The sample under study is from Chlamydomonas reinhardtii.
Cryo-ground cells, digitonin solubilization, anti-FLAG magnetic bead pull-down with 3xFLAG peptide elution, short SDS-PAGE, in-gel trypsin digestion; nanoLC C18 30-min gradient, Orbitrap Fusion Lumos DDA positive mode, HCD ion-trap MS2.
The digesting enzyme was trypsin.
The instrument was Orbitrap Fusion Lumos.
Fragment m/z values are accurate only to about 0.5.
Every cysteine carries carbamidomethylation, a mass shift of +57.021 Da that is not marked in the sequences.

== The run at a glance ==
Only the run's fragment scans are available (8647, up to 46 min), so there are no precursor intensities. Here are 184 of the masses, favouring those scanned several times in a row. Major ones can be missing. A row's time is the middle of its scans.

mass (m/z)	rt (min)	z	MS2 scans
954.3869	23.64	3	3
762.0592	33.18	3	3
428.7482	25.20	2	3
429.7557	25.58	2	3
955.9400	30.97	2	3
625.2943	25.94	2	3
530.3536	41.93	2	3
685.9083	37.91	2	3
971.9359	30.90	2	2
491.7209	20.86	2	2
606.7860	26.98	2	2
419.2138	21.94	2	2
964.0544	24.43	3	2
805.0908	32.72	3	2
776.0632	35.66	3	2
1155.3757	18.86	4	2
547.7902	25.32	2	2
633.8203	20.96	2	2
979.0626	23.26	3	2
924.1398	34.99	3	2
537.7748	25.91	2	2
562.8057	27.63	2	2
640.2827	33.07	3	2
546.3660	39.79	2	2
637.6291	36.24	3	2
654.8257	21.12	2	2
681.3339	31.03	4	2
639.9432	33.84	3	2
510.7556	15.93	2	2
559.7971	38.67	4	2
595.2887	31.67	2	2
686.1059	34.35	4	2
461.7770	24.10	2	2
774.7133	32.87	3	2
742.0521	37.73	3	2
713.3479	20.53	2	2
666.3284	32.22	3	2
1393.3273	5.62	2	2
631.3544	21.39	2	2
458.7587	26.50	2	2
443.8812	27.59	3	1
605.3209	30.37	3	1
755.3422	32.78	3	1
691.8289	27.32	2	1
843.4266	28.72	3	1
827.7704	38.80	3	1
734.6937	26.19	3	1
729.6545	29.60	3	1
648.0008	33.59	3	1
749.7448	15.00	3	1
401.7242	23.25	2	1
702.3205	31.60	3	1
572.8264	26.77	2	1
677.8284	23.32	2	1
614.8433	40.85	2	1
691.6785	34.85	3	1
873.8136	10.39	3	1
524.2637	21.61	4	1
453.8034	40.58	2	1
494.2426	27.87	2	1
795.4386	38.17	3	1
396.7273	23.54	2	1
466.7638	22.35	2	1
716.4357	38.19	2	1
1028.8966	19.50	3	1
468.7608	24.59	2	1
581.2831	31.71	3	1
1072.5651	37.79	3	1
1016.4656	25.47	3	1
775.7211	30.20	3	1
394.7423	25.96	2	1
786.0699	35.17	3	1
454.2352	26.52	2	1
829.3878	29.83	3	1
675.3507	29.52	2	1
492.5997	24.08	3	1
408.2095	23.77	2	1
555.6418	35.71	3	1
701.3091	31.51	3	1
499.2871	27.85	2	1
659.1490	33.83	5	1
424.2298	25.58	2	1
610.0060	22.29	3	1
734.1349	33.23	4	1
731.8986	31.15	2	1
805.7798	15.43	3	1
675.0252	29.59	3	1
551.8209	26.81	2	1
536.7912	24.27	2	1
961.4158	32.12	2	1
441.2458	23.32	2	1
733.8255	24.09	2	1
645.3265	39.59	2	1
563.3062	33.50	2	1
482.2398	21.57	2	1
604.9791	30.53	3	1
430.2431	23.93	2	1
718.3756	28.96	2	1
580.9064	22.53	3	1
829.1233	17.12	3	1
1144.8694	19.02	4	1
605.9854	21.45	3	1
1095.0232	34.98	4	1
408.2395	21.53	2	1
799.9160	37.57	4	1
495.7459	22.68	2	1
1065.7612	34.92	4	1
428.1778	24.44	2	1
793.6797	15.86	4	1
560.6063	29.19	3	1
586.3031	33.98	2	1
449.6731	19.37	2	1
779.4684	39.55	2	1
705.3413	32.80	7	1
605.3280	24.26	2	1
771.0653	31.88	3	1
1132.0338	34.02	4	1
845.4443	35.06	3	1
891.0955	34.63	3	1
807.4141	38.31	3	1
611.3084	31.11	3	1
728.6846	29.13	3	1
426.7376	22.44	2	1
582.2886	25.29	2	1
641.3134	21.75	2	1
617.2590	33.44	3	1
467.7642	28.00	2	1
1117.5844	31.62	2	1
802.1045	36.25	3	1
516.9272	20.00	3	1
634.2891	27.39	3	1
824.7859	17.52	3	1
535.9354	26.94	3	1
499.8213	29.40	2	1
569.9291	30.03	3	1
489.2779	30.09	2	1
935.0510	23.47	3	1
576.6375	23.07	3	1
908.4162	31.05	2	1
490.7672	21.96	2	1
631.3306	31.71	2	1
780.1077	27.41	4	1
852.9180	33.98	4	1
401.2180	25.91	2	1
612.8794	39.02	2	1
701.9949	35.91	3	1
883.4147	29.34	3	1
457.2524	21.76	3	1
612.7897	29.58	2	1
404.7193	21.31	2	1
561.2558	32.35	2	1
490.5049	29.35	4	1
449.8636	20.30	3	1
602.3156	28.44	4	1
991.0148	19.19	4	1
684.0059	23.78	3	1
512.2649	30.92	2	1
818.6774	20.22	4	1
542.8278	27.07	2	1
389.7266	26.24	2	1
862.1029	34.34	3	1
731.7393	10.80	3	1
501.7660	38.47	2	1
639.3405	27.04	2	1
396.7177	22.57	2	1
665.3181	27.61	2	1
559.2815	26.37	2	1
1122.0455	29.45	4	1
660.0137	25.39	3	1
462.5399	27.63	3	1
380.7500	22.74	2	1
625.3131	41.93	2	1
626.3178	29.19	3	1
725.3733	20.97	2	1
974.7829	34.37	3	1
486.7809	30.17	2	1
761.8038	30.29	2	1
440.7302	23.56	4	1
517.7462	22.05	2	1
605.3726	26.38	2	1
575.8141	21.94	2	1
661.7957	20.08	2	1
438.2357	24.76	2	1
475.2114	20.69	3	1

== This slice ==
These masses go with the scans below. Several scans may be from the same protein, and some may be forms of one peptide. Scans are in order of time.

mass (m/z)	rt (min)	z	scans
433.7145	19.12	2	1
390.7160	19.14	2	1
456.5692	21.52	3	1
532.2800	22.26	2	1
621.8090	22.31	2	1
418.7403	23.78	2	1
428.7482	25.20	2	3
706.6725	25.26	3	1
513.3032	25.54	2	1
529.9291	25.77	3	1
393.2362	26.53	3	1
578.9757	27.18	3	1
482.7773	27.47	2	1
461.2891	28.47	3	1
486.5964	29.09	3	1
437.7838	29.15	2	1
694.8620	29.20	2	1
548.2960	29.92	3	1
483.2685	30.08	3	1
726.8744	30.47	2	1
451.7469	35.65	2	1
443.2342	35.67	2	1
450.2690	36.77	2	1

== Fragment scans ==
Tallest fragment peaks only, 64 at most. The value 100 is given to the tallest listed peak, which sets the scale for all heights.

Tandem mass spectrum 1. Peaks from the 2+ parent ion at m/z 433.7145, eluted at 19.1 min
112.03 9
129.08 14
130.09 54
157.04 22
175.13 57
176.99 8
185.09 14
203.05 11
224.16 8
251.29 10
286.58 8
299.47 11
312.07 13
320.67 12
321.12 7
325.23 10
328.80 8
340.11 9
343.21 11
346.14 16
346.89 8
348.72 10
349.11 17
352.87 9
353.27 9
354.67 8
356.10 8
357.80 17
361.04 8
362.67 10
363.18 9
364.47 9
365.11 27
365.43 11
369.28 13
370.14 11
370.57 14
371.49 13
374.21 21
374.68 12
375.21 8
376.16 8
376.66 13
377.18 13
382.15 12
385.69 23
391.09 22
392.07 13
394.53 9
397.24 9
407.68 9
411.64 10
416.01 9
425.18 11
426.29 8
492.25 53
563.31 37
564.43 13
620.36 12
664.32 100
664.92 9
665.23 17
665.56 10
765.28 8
Peptide matches:
1. TTTATSER	almost certain
Explained peaks: 391.09 y3, 492.25 y4, 563.31 y5, 664.32 y6, 765.28 y7, 203.05 b2, 185.09 b2-18, 175.13 y1 or a2, 374.21 y3-17 or y7-18(2+), 564.43 y5+i

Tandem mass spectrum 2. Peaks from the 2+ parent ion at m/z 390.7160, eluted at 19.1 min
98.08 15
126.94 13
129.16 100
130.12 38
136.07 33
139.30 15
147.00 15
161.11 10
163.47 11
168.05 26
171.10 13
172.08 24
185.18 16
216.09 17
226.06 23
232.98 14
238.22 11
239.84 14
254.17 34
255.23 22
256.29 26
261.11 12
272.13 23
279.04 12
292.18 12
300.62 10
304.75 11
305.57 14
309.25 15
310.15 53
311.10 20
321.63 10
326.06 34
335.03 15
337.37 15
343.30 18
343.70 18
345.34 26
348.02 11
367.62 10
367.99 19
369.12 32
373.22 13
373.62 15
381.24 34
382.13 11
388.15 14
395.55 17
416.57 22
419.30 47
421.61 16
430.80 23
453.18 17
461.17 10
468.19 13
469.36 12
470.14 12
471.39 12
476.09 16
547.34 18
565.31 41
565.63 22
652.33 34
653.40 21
Peptide matches:
1. KSPSAYK	almost certain
Explained peaks: 310.15 y2, 381.24 y3, 468.19 y4, 565.31 y5, 652.33 y6, 216.09 b2, 129.16 y1-18, 292.18 y2-18, 547.34 y5-18, 136.07 Imm-Y, 382.13 y3+i

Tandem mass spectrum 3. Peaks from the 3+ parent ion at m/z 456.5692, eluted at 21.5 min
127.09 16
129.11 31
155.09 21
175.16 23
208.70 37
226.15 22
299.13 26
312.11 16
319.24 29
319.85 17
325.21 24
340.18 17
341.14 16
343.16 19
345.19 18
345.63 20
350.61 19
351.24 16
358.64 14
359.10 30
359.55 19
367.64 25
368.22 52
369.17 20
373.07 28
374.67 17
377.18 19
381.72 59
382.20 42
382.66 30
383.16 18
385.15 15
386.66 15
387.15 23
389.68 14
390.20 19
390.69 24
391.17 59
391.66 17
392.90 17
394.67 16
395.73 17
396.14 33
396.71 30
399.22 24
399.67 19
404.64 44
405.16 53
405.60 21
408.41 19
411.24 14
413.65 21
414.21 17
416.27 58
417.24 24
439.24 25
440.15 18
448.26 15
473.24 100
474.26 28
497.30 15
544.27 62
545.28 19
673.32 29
Peptide matches:
1. PKAAPTEEAGPSGR	almost certain
Explained peaks: 175.16 y1, 319.24 y3, 416.27 y4, 208.70 y4(2+), 473.24 y5, 544.27 y6, 673.32 y7, 226.15 b2, 368.22 b4, 399.22 y4-17, 351.24 b4-17, 448.26 b9(2+) or b5-17, 474.26 y5+i, 545.28 y6+i

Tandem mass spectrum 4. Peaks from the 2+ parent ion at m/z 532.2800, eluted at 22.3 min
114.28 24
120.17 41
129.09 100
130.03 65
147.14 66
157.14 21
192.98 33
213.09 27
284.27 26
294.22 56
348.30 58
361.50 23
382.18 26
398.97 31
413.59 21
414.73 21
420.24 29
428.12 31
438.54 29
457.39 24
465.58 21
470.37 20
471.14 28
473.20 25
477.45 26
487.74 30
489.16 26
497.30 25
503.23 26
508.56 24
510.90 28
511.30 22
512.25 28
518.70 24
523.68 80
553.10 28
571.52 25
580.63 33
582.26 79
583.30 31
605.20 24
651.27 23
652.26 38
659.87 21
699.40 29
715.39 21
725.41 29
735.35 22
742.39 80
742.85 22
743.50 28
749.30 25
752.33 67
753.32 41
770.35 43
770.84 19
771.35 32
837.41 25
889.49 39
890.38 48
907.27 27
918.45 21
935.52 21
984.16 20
Peptide matches:
1. RAPGEASTFK	almost certain
Explained peaks: 147.14 y1, 294.22 y2, 553.10 y5, 907.27 y9, 382.18 b4, 511.30 b5, 582.26 b6, 770.35 b8, 651.27 b7-18, 752.33 b8-18, 129.09 a1, 523.68 p-18(2+), 120.17 Imm-F, 583.30 b6+i, 753.32 b8-18+i

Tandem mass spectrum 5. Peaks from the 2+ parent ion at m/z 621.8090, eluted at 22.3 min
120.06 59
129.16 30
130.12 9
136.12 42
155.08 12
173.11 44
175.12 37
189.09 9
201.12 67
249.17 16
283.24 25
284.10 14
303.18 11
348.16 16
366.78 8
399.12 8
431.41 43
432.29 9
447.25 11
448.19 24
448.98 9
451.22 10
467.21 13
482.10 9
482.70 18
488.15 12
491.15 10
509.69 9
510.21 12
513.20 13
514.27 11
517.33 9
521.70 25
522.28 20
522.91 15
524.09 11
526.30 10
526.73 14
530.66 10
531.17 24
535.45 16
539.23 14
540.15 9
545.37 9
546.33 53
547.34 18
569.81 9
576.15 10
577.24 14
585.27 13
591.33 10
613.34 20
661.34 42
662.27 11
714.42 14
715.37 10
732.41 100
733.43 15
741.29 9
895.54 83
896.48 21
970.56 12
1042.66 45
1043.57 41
Peptide matches:
1. AEFYADDKKR	almost certain
Explained peaks: 175.12 y1, 303.18 y2, 431.41 y3, 546.33 y4, 661.34 y5, 732.41 y6, 366.78 y6(2+), 895.54 y7, 1042.66 y8, 201.12 b2, 348.16 b3, 714.42 y6-18, 173.11 a2, 120.06 Imm-F, 136.12 Imm-Y, 432.29 y3+i, 547.34 y4+i, 662.27 y5+i, 733.43 y6+i, 896.48 y7+i

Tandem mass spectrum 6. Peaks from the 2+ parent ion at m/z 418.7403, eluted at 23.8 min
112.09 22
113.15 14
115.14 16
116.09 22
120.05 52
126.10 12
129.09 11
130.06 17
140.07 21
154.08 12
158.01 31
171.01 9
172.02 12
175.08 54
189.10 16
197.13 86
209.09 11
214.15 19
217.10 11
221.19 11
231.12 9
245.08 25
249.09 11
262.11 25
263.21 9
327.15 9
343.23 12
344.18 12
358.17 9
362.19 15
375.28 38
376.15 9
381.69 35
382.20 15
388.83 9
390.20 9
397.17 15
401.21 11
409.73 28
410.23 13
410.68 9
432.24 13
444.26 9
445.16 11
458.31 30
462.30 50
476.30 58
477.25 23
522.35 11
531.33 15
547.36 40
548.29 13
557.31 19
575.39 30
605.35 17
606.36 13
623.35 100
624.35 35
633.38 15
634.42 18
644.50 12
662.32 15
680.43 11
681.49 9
Peptide matches:
1. GRFTISR	highly likely
Explained peaks: 175.08 y1, 262.11 y2, 375.28 y3, 476.30 y4, 623.35 y5, 214.15 b2, 462.30 b4, 575.39 b5, 662.32 b6, 458.31 y4-18, 605.35 y5-18, 197.13 b2-17, 343.23 b3-18, 344.18 b3-17, 444.26 b4-18, 557.31 b5-18, 409.73 p-18(2+), 120.05 Imm-F, 376.15 y3+i, 477.25 y4+i, 624.35 y5+i

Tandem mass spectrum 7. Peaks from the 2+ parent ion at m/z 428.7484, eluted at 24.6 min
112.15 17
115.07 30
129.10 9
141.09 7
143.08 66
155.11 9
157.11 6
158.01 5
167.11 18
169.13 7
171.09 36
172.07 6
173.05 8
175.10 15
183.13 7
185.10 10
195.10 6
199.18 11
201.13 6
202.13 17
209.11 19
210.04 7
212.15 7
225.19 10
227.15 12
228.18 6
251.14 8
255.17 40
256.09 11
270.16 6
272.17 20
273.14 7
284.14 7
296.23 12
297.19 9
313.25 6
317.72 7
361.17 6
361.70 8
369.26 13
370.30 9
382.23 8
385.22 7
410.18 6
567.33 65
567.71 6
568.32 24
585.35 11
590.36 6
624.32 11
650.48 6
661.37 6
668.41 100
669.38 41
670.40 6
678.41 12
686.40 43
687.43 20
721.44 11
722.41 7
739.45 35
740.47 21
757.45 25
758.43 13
Peptide matches:
1. VDGLSLPR	highly likely
Explained peaks: 175.10 y1, 757.45 y7, 157.11 y1-18, 255.17 y2-17, 567.33 b6-18, 272.17 b3 or y2, 585.35 y5 or b6, 758.43 y7+i

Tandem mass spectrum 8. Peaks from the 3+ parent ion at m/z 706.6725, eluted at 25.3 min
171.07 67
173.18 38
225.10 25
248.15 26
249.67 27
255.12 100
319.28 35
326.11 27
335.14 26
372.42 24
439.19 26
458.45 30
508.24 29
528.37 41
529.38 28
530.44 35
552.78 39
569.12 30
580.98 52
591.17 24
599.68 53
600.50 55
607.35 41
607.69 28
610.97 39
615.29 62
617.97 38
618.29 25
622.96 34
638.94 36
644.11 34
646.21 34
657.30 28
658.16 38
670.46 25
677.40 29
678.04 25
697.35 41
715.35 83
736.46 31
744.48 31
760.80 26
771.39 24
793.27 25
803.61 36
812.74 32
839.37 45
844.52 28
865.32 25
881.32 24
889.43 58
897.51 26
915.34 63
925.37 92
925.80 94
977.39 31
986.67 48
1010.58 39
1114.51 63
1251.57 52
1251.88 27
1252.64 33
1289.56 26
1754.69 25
Peptide matches:
1. VAVAEEHMHQAAEADSGLPR	almost certain
Explained peaks: 715.35 y7, 844.52 y8, 915.34 y9, 458.45 y9(2+), 1114.51 y11, 1251.57 y12, 760.80 y14(2+), 889.43 y16(2+), 925.37 y17(2+), 171.07 b2, 736.46 b7, 255.12 y2-17, 897.51 y9-18

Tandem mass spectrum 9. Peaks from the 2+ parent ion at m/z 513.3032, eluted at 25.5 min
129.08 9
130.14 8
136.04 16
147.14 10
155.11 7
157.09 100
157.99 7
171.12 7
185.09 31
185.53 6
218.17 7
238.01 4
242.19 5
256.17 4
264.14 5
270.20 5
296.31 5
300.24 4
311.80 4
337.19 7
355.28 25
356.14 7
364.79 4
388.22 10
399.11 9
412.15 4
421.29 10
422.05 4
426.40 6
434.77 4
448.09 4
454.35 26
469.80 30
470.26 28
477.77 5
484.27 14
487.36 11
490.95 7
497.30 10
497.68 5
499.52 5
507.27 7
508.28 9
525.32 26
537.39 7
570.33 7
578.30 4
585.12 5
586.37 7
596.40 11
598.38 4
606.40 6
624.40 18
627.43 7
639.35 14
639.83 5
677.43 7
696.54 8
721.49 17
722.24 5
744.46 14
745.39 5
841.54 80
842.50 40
Peptide matches:
1. SPPGTVVAVAK	almost certain
Explained peaks: 147.14 y1, 218.17 y2, 388.22 y4, 487.36 y5, 586.37 y6, 744.46 y8, 841.54 y9, 421.29 y9(2+), 469.80 y10(2+), 185.09 b2, 129.08 y1-18, 300.24 y3-17, 264.14 b3-18, 157.09 a2, 745.39 y8+i, 842.50 y9+i

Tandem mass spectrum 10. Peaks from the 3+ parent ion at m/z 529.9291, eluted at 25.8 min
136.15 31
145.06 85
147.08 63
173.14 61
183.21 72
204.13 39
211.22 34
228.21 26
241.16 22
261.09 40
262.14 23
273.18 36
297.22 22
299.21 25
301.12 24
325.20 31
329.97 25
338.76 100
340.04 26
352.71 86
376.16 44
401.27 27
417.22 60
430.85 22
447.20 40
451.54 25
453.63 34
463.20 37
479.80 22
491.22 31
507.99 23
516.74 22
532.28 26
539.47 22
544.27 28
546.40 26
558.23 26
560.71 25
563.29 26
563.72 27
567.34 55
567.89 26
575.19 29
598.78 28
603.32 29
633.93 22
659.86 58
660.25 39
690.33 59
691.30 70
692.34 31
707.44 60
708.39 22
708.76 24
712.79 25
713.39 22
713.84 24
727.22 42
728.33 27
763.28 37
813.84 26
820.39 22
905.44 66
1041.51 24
Peptide matches:
1. ATPLNWSKDQAN(deam)GGK	almost certain
Explained peaks: 147.08 y1, 204.13 y2, 261.09 y3, 376.16 y4, 447.20 y5, 575.19 y6, 690.33 y7, 905.44 y9, 453.63 y9(2+), 546.40 y10(2+), 603.32 y11(2+), 659.86 y12(2+), 708.76 y13(2+), 173.14 b2, 558.23 y6-17, 145.06 a2, 712.79 b14-17(2+) or b14-18(2+)

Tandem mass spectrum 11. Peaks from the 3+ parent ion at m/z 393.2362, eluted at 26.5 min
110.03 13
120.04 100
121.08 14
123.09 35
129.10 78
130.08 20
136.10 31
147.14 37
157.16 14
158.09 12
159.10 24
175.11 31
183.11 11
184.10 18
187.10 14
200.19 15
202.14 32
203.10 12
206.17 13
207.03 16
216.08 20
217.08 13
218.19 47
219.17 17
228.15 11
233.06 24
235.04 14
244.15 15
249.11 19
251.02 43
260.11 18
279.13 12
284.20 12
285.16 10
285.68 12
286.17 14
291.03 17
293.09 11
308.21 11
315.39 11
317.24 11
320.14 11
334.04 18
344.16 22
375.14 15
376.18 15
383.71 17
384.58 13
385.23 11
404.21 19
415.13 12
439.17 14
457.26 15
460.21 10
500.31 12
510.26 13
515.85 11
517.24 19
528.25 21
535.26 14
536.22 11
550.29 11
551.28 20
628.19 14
Peptide matches:
1. ALKGSAVFSVAK	almost certain
Explained peaks: 147.14 y1, 218.19 y2, 317.24 y3, 404.21 y4, 551.28 y5, 457.26 b5, 528.25 b6, 129.10 y1-18, 157.16 b3(2+) or a2, 120.04 Imm-F

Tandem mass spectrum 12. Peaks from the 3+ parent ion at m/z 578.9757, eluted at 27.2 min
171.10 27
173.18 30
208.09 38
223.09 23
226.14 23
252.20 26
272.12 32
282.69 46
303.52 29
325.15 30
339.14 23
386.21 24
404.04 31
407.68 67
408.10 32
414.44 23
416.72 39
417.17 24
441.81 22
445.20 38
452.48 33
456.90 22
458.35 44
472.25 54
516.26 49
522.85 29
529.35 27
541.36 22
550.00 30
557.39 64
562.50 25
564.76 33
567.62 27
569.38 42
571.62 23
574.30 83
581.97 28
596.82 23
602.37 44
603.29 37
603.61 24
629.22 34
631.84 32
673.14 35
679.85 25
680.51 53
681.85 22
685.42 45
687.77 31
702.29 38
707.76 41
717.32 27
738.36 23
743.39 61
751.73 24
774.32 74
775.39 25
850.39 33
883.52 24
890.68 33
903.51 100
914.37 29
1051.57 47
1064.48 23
Peptide matches: none found

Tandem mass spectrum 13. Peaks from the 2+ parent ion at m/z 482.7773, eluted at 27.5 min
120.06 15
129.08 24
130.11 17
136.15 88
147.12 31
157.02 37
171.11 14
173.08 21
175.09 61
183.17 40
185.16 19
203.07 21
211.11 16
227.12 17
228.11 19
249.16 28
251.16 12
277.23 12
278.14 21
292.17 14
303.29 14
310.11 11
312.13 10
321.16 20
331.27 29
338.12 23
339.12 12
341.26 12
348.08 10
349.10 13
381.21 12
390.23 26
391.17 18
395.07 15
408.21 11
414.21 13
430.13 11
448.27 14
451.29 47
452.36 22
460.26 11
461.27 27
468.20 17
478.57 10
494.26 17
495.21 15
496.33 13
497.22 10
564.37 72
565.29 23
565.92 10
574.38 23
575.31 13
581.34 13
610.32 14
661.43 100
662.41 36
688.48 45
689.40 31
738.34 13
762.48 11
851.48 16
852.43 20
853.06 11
Peptide matches:
1. IYNLASGVK	almost certain
Explained peaks: 147.12 y1, 303.29 y3, 390.23 y4, 461.27 y5, 574.38 y6, 688.48 y7, 851.48 y8, 277.23 b2, 391.17 b3, 129.08 y1-18, 249.16 a2, 136.15 Imm-Y

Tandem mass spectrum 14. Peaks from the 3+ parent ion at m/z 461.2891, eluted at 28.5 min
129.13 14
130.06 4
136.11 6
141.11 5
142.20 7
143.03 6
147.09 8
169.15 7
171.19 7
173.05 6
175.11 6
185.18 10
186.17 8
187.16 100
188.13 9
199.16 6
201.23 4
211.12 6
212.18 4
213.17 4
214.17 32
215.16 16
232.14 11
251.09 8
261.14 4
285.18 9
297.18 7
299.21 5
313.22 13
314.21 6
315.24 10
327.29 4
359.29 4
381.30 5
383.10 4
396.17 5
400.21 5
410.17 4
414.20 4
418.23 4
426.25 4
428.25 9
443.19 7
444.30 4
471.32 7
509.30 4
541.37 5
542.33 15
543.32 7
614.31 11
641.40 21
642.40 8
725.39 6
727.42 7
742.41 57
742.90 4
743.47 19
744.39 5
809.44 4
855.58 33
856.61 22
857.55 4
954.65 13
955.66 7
Peptide matches:
1. TIGGVVITVARPAK	almost certain
Explained peaks: 147.09 y1, 315.24 y3, 471.32 y4, 542.33 y5, 641.40 y6, 742.41 y7, 855.58 y8, 954.65 y9, 129.13 y1-18, 297.18 y3-18, 725.39 y7-17, 509.30 b6-18, 187.16 a2, 428.25 b5 or y8(2+), 543.32 y5+i, 642.40 y6+i, 856.61 y8+i, 955.66 y9+i

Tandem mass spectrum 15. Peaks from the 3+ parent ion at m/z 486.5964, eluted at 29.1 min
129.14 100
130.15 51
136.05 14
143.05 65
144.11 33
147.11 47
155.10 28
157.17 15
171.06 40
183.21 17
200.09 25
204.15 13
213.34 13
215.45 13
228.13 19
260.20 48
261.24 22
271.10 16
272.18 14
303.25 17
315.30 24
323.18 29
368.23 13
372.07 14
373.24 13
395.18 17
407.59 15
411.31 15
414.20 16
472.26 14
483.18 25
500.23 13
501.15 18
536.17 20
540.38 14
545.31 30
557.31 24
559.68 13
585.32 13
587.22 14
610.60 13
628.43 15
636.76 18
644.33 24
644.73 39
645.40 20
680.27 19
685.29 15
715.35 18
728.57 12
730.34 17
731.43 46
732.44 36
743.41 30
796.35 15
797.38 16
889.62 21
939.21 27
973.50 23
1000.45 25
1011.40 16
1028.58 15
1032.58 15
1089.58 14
Peptide matches:
1. VAGAADNKWADVLK	almost certain
Explained peaks: 147.11 y1, 260.20 y2, 545.31 y5, 731.43 y6, 973.50 y8, 644.73 y12(2+), 171.06 b2, 228.13 b3, 129.14 y1-18, 143.05 a2, 200.09 a3

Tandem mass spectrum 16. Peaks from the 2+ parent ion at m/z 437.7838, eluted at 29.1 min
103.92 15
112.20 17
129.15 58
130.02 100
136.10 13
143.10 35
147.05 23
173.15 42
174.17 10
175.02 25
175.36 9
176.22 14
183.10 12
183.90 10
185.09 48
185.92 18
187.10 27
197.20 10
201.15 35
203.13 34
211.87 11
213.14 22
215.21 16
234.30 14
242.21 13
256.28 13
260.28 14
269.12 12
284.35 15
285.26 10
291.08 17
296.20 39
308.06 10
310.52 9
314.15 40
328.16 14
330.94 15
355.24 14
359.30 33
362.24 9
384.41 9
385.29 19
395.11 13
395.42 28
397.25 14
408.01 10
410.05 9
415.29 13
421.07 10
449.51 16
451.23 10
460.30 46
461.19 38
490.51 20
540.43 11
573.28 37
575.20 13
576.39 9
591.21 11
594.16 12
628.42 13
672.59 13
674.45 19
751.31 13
Peptide matches:
1. TTVLTVIK	almost certain
Explained peaks: 147.05 y1, 260.28 y2, 359.30 y3, 460.30 y4, 573.28 y5, 672.59 y6, 203.13 b2, 415.29 b4, 129.15 y1-18, 130.02 y1-17, 242.21 y2-18, 185.09 b2-18, 397.25 b4-18, 175.02 a2

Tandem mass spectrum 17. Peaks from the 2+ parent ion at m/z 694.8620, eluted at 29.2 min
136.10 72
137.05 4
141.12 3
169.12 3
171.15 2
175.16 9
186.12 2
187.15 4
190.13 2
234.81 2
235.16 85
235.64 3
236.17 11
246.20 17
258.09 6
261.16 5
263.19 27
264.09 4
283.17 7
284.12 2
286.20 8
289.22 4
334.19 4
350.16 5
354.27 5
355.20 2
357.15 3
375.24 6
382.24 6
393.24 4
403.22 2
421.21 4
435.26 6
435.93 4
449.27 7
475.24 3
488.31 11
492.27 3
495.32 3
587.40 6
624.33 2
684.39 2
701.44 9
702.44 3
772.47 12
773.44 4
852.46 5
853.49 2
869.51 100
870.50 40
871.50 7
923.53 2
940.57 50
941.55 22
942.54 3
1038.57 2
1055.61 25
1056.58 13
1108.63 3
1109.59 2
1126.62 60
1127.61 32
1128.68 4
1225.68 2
Peptide matches:
1. YVADAPANVLEAR	almost certain
Explained peaks: 175.16 y1, 246.20 y2, 375.24 y3, 488.31 y4, 587.40 y5, 701.44 y6, 772.47 y7, 869.51 y8, 435.26 y8(2+), 940.57 y9, 1055.61 y10, 1126.62 y11, 1225.68 y12, 263.19 b2, 334.19 b3, 449.27 b4, 357.15 y3-18, 684.39 y6-17, 852.46 y8-17, 923.53 y9-17, 1038.57 y10-17, 1108.63 y11-18, 235.16 a2, 421.21 a4, 492.27 a5, 702.44 y6+i, 773.44 y7+i, 853.49 y8-17+i, 870.50 y8+i, 941.55 y9+i, 1056.58 y10+i, 1127.61 y11+i

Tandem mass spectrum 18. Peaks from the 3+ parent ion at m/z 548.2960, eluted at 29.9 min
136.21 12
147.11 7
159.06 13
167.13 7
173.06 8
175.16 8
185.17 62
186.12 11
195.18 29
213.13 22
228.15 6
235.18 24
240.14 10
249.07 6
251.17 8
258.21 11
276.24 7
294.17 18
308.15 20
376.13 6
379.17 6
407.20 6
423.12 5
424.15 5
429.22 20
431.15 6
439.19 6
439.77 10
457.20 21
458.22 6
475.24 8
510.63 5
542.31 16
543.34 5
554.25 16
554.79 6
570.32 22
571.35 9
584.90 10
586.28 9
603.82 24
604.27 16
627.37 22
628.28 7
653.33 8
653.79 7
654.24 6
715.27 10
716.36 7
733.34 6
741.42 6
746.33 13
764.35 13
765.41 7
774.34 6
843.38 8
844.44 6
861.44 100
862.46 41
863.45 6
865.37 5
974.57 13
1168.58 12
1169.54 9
Peptide matches:
1. VIYVGHIPHGFFEK	almost certain
Explained peaks: 147.11 y1, 276.24 y2, 570.32 y4, 627.37 y5, 764.35 y6, 861.44 y7, 974.57 y8, 1168.58 y10, 584.90 y10(2+), 213.13 b2, 376.13 b3, 475.24 b4, 746.33 y6-18, 843.38 y7-18, 195.18 b2-18, 185.17 a2, 542.31 p-18(3+), 136.21 Imm-Y, 571.35 y4+i, 628.28 y5+i, 765.41 y6+i, 862.46 y7+i, 1169.54 y10+i

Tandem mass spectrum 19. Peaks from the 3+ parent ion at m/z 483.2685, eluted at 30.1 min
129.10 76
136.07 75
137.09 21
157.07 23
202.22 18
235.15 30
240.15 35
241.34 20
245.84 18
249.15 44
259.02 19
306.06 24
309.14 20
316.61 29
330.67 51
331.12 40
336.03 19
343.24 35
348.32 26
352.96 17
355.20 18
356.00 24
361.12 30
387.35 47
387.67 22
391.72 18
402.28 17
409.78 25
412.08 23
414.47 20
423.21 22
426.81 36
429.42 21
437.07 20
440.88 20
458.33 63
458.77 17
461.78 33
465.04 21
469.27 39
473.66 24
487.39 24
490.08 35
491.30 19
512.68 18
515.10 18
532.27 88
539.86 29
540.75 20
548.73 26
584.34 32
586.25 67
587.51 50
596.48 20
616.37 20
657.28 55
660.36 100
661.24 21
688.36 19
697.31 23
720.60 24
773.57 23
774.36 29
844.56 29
Peptide matches:
1. QQLYAALKELDR	almost certain
Explained peaks: 202.22 y3(2+), 532.27 y4, 660.36 y5, 330.67 y5(2+), 773.57 y6, 387.35 y6(2+), 844.56 y7, 423.21 y7(2+), 458.33 y8(2+), 306.06 y8(3+), 539.86 y9(2+), 596.48 y10(2+), 440.88 y11(3+), 157.07 y1-18, 136.07 Imm-Y, 661.24 y5+i

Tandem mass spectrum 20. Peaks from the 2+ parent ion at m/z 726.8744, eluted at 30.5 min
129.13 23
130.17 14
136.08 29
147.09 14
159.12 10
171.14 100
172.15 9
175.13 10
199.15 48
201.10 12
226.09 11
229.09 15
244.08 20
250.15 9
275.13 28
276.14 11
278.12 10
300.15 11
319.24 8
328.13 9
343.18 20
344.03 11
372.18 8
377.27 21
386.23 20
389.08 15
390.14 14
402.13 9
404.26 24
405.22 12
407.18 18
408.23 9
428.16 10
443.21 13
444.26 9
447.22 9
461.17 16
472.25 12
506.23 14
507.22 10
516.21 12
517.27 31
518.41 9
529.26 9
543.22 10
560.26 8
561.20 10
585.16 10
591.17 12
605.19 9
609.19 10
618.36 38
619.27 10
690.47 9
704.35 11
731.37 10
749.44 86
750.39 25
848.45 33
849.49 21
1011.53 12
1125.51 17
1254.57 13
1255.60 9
Peptide matches:
1. VVENYVMTIEGAK	almost certain
Explained peaks: 147.09 y1, 275.13 y3, 404.26 y4, 517.27 y5, 618.36 y6, 749.44 y7, 848.45 y8, 1011.53 y9, 506.23 y9(2+), 1125.51 y10, 1254.57 y11, 199.15 b2, 328.13 b3, 605.19 b5, 704.35 b6, 129.13 y1-18, 201.10 y2-17, 386.23 y4-18, 731.37 y7-18, 171.14 a2, 300.15 a3, 136.08 Imm-Y, 518.41 y5+i, 619.27 y6+i, 750.39 y7+i, 849.49 y8+i, 1255.60 y11+i

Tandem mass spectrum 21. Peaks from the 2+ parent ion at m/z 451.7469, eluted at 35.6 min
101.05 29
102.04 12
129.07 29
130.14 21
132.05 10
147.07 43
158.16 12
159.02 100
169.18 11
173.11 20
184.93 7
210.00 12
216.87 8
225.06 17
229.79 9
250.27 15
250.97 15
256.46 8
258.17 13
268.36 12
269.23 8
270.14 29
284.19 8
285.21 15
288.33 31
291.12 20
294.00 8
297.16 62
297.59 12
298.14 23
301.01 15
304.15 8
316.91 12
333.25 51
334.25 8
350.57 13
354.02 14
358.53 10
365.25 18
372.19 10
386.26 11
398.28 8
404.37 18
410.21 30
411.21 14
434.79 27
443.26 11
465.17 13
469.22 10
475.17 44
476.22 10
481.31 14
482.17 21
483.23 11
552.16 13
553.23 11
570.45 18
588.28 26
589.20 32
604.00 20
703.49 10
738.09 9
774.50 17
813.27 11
Peptide matches:
1. QWIAAWK	almost certain
Explained peaks: 147.07 y1, 333.25 y2, 404.37 y3, 475.17 y4, 588.28 y5, 774.50 y6, 570.45 b5, 129.07 y1-18, 386.26 y3-18, 297.16 b2-18, 410.21 b3-18, 481.31 b4-18, 101.05 a1, 159.02 Imm-W, 476.22 y4+i

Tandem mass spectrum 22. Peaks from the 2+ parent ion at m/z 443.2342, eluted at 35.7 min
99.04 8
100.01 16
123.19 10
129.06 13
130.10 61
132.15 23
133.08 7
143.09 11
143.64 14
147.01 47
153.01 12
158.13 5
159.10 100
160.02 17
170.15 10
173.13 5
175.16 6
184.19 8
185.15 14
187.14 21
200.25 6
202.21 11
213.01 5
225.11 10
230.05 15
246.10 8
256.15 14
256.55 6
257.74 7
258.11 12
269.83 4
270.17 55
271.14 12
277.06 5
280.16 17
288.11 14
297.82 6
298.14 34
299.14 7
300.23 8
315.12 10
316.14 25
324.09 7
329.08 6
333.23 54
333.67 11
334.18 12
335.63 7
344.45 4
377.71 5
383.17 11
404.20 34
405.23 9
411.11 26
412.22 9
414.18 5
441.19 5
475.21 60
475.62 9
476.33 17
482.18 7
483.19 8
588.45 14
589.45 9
Against scan 21, this peptide measures about 17.03 Da lighter. Shared peaks include scan 21's y1, y2, y3, y4 and y5.
Peptide matches:
1. (pyro)-QWIAAWK	almost certain
Explained peaks: 147.01 y1, 333.23 y2, 404.20 y3, 475.21 y4, 588.45 y5, 298.14 b2, 411.11 b3, 482.18 b4, 129.06 y1-18, 315.12 y2-18, 316.14 y2-17, 280.16 b2-18, 270.17 a2, 383.17 a3, 159.10 Imm-W, 405.23 y3+i, 412.22 b3+i

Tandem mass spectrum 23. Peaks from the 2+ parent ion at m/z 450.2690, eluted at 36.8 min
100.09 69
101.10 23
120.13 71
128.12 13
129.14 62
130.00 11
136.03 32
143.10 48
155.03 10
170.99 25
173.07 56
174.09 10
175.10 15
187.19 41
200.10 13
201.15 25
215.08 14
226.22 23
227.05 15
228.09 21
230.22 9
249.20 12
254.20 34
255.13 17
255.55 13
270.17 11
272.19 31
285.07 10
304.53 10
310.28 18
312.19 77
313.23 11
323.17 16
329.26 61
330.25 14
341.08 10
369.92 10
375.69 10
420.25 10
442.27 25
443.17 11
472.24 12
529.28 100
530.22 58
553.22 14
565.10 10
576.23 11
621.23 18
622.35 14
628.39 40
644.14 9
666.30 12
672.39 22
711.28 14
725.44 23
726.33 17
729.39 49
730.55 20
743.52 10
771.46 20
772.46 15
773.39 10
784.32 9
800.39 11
Peptide matches:
1. VAGVVVAER	more likely than not
Explained peaks: 175.10 y1, 672.39 y6, 729.39 y7, 800.39 y8, 170.99 b2, 228.09 b3, 725.44 b8, 143.10 a2, 200.10 a3, 730.55 y7+i

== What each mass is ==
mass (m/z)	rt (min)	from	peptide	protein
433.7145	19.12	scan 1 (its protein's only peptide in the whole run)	TTTATSER	Pherophorin-C3 protein (Q3HTK4) (rests on one peptide)
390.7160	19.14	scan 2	KSPSAYK	Pherophorin-C2 protein (Q3HTK5)
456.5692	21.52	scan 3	PKAAPTEEAGPSGR	Uncharacterized protein (A8J450)
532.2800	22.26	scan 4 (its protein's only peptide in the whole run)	RAPGEASTFK	Uncharacterized protein (A8J8I8) (rests on one peptide)
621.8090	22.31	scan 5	AEFYADDKKR	Pherophorin-C2 protein (Q3HTK5)
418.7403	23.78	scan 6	GRFTISR	-
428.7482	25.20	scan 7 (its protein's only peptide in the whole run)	VDGLSLPR	Ricin B lectin domain-containing protein (A0A2K3CUZ0) (rests on one peptide)
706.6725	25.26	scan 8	VAVAEEHMHQAAEADSGLPR	SAP domain-containing protein (A0A0M5MUP5)
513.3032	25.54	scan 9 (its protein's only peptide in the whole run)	SPPGTVVAVAK	CHRD domain-containing protein (A0A2K3D4Y5) (rests on one peptide)
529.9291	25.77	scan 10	ATPLNWSKDQAN(deam)GGK	Pherophorin-C2 protein (Q3HTK5)
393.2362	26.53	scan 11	ALKGSAVFSVAK	PSBO
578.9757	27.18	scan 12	no label	-
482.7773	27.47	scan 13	IYNLASGVK	Choice-of-anchor I domain-containing protein (A8JGF3)
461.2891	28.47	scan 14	TIGGVVITVARPAK	Flagellar associated protein (A0A2K3D6N5)
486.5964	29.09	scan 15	VAGAADNKWADVLK	CBS domain-containing protein (A8J5B8)
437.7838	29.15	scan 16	TTVLTVIK	CBS domain-containing protein (A8J5B8)
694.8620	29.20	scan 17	YVADAPANVLEAR	Uncharacterized protein (A8J4M8)
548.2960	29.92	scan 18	VIYVGHIPHGFFEK	Uncharacterized protein (A8J450)
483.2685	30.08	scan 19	QQLYAALKELDR	SAP domain-containing protein (A0A0M5MUP5)
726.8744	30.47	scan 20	VVENYVMTIEGAK	Flagellar associated protein (A0A2K3D6N5)
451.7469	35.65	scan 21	QWIAAWK	Uncharacterized protein (A8J4M8)
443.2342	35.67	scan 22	(pyro)-QWIAAWK	Uncharacterized protein (A8J4M8)
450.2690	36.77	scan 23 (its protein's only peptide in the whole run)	VAGVVVAER (uncertain)	SGNH hydrolase-type esterase domain-containing protein (A0A2K3CYS7), if the peptide is right (rests on one peptide)

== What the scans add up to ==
- Scans 2, 5 and 10: 3 peptides of Pherophorin-C2 protein (Q3HTK5). These scans cover residues 36-42, 755-764 and 796-810 of its 853 residues.
- Scans 3 and 18: 2 peptides of Uncharacterized protein (CHLRE_08g368500v5, A8J450). These scans cover residues 2-15 and 25-38 of its 181 residues.
- Scans 8 and 19: 2 peptides of SAP domain-containing protein (CHLRE_15g635650v5, A0A0M5MUP5). These scans cover residues 334-345 and 1438-1457 of its 2794 residues.
- Scans 14 and 20: 2 peptides of Flagellar associated protein (CHLRE_12g544450v5, A0A2K3D6N5). These scans cover residues 320-332 and 734-747 of its 784 residues.
- Scans 15 and 16: 2 peptides of CBS domain-containing protein (CHLRE_12g528000v5, A8J5B8). These scans cover residues 130-137 and 305-318 of its 409 residues.
- Scans 17, 21 and 22: 2 peptides of Uncharacterized protein (CHLRE_09g410250v5, A8J4M8). These scans cover residues 27-39 and 71-77 of its 188 residues.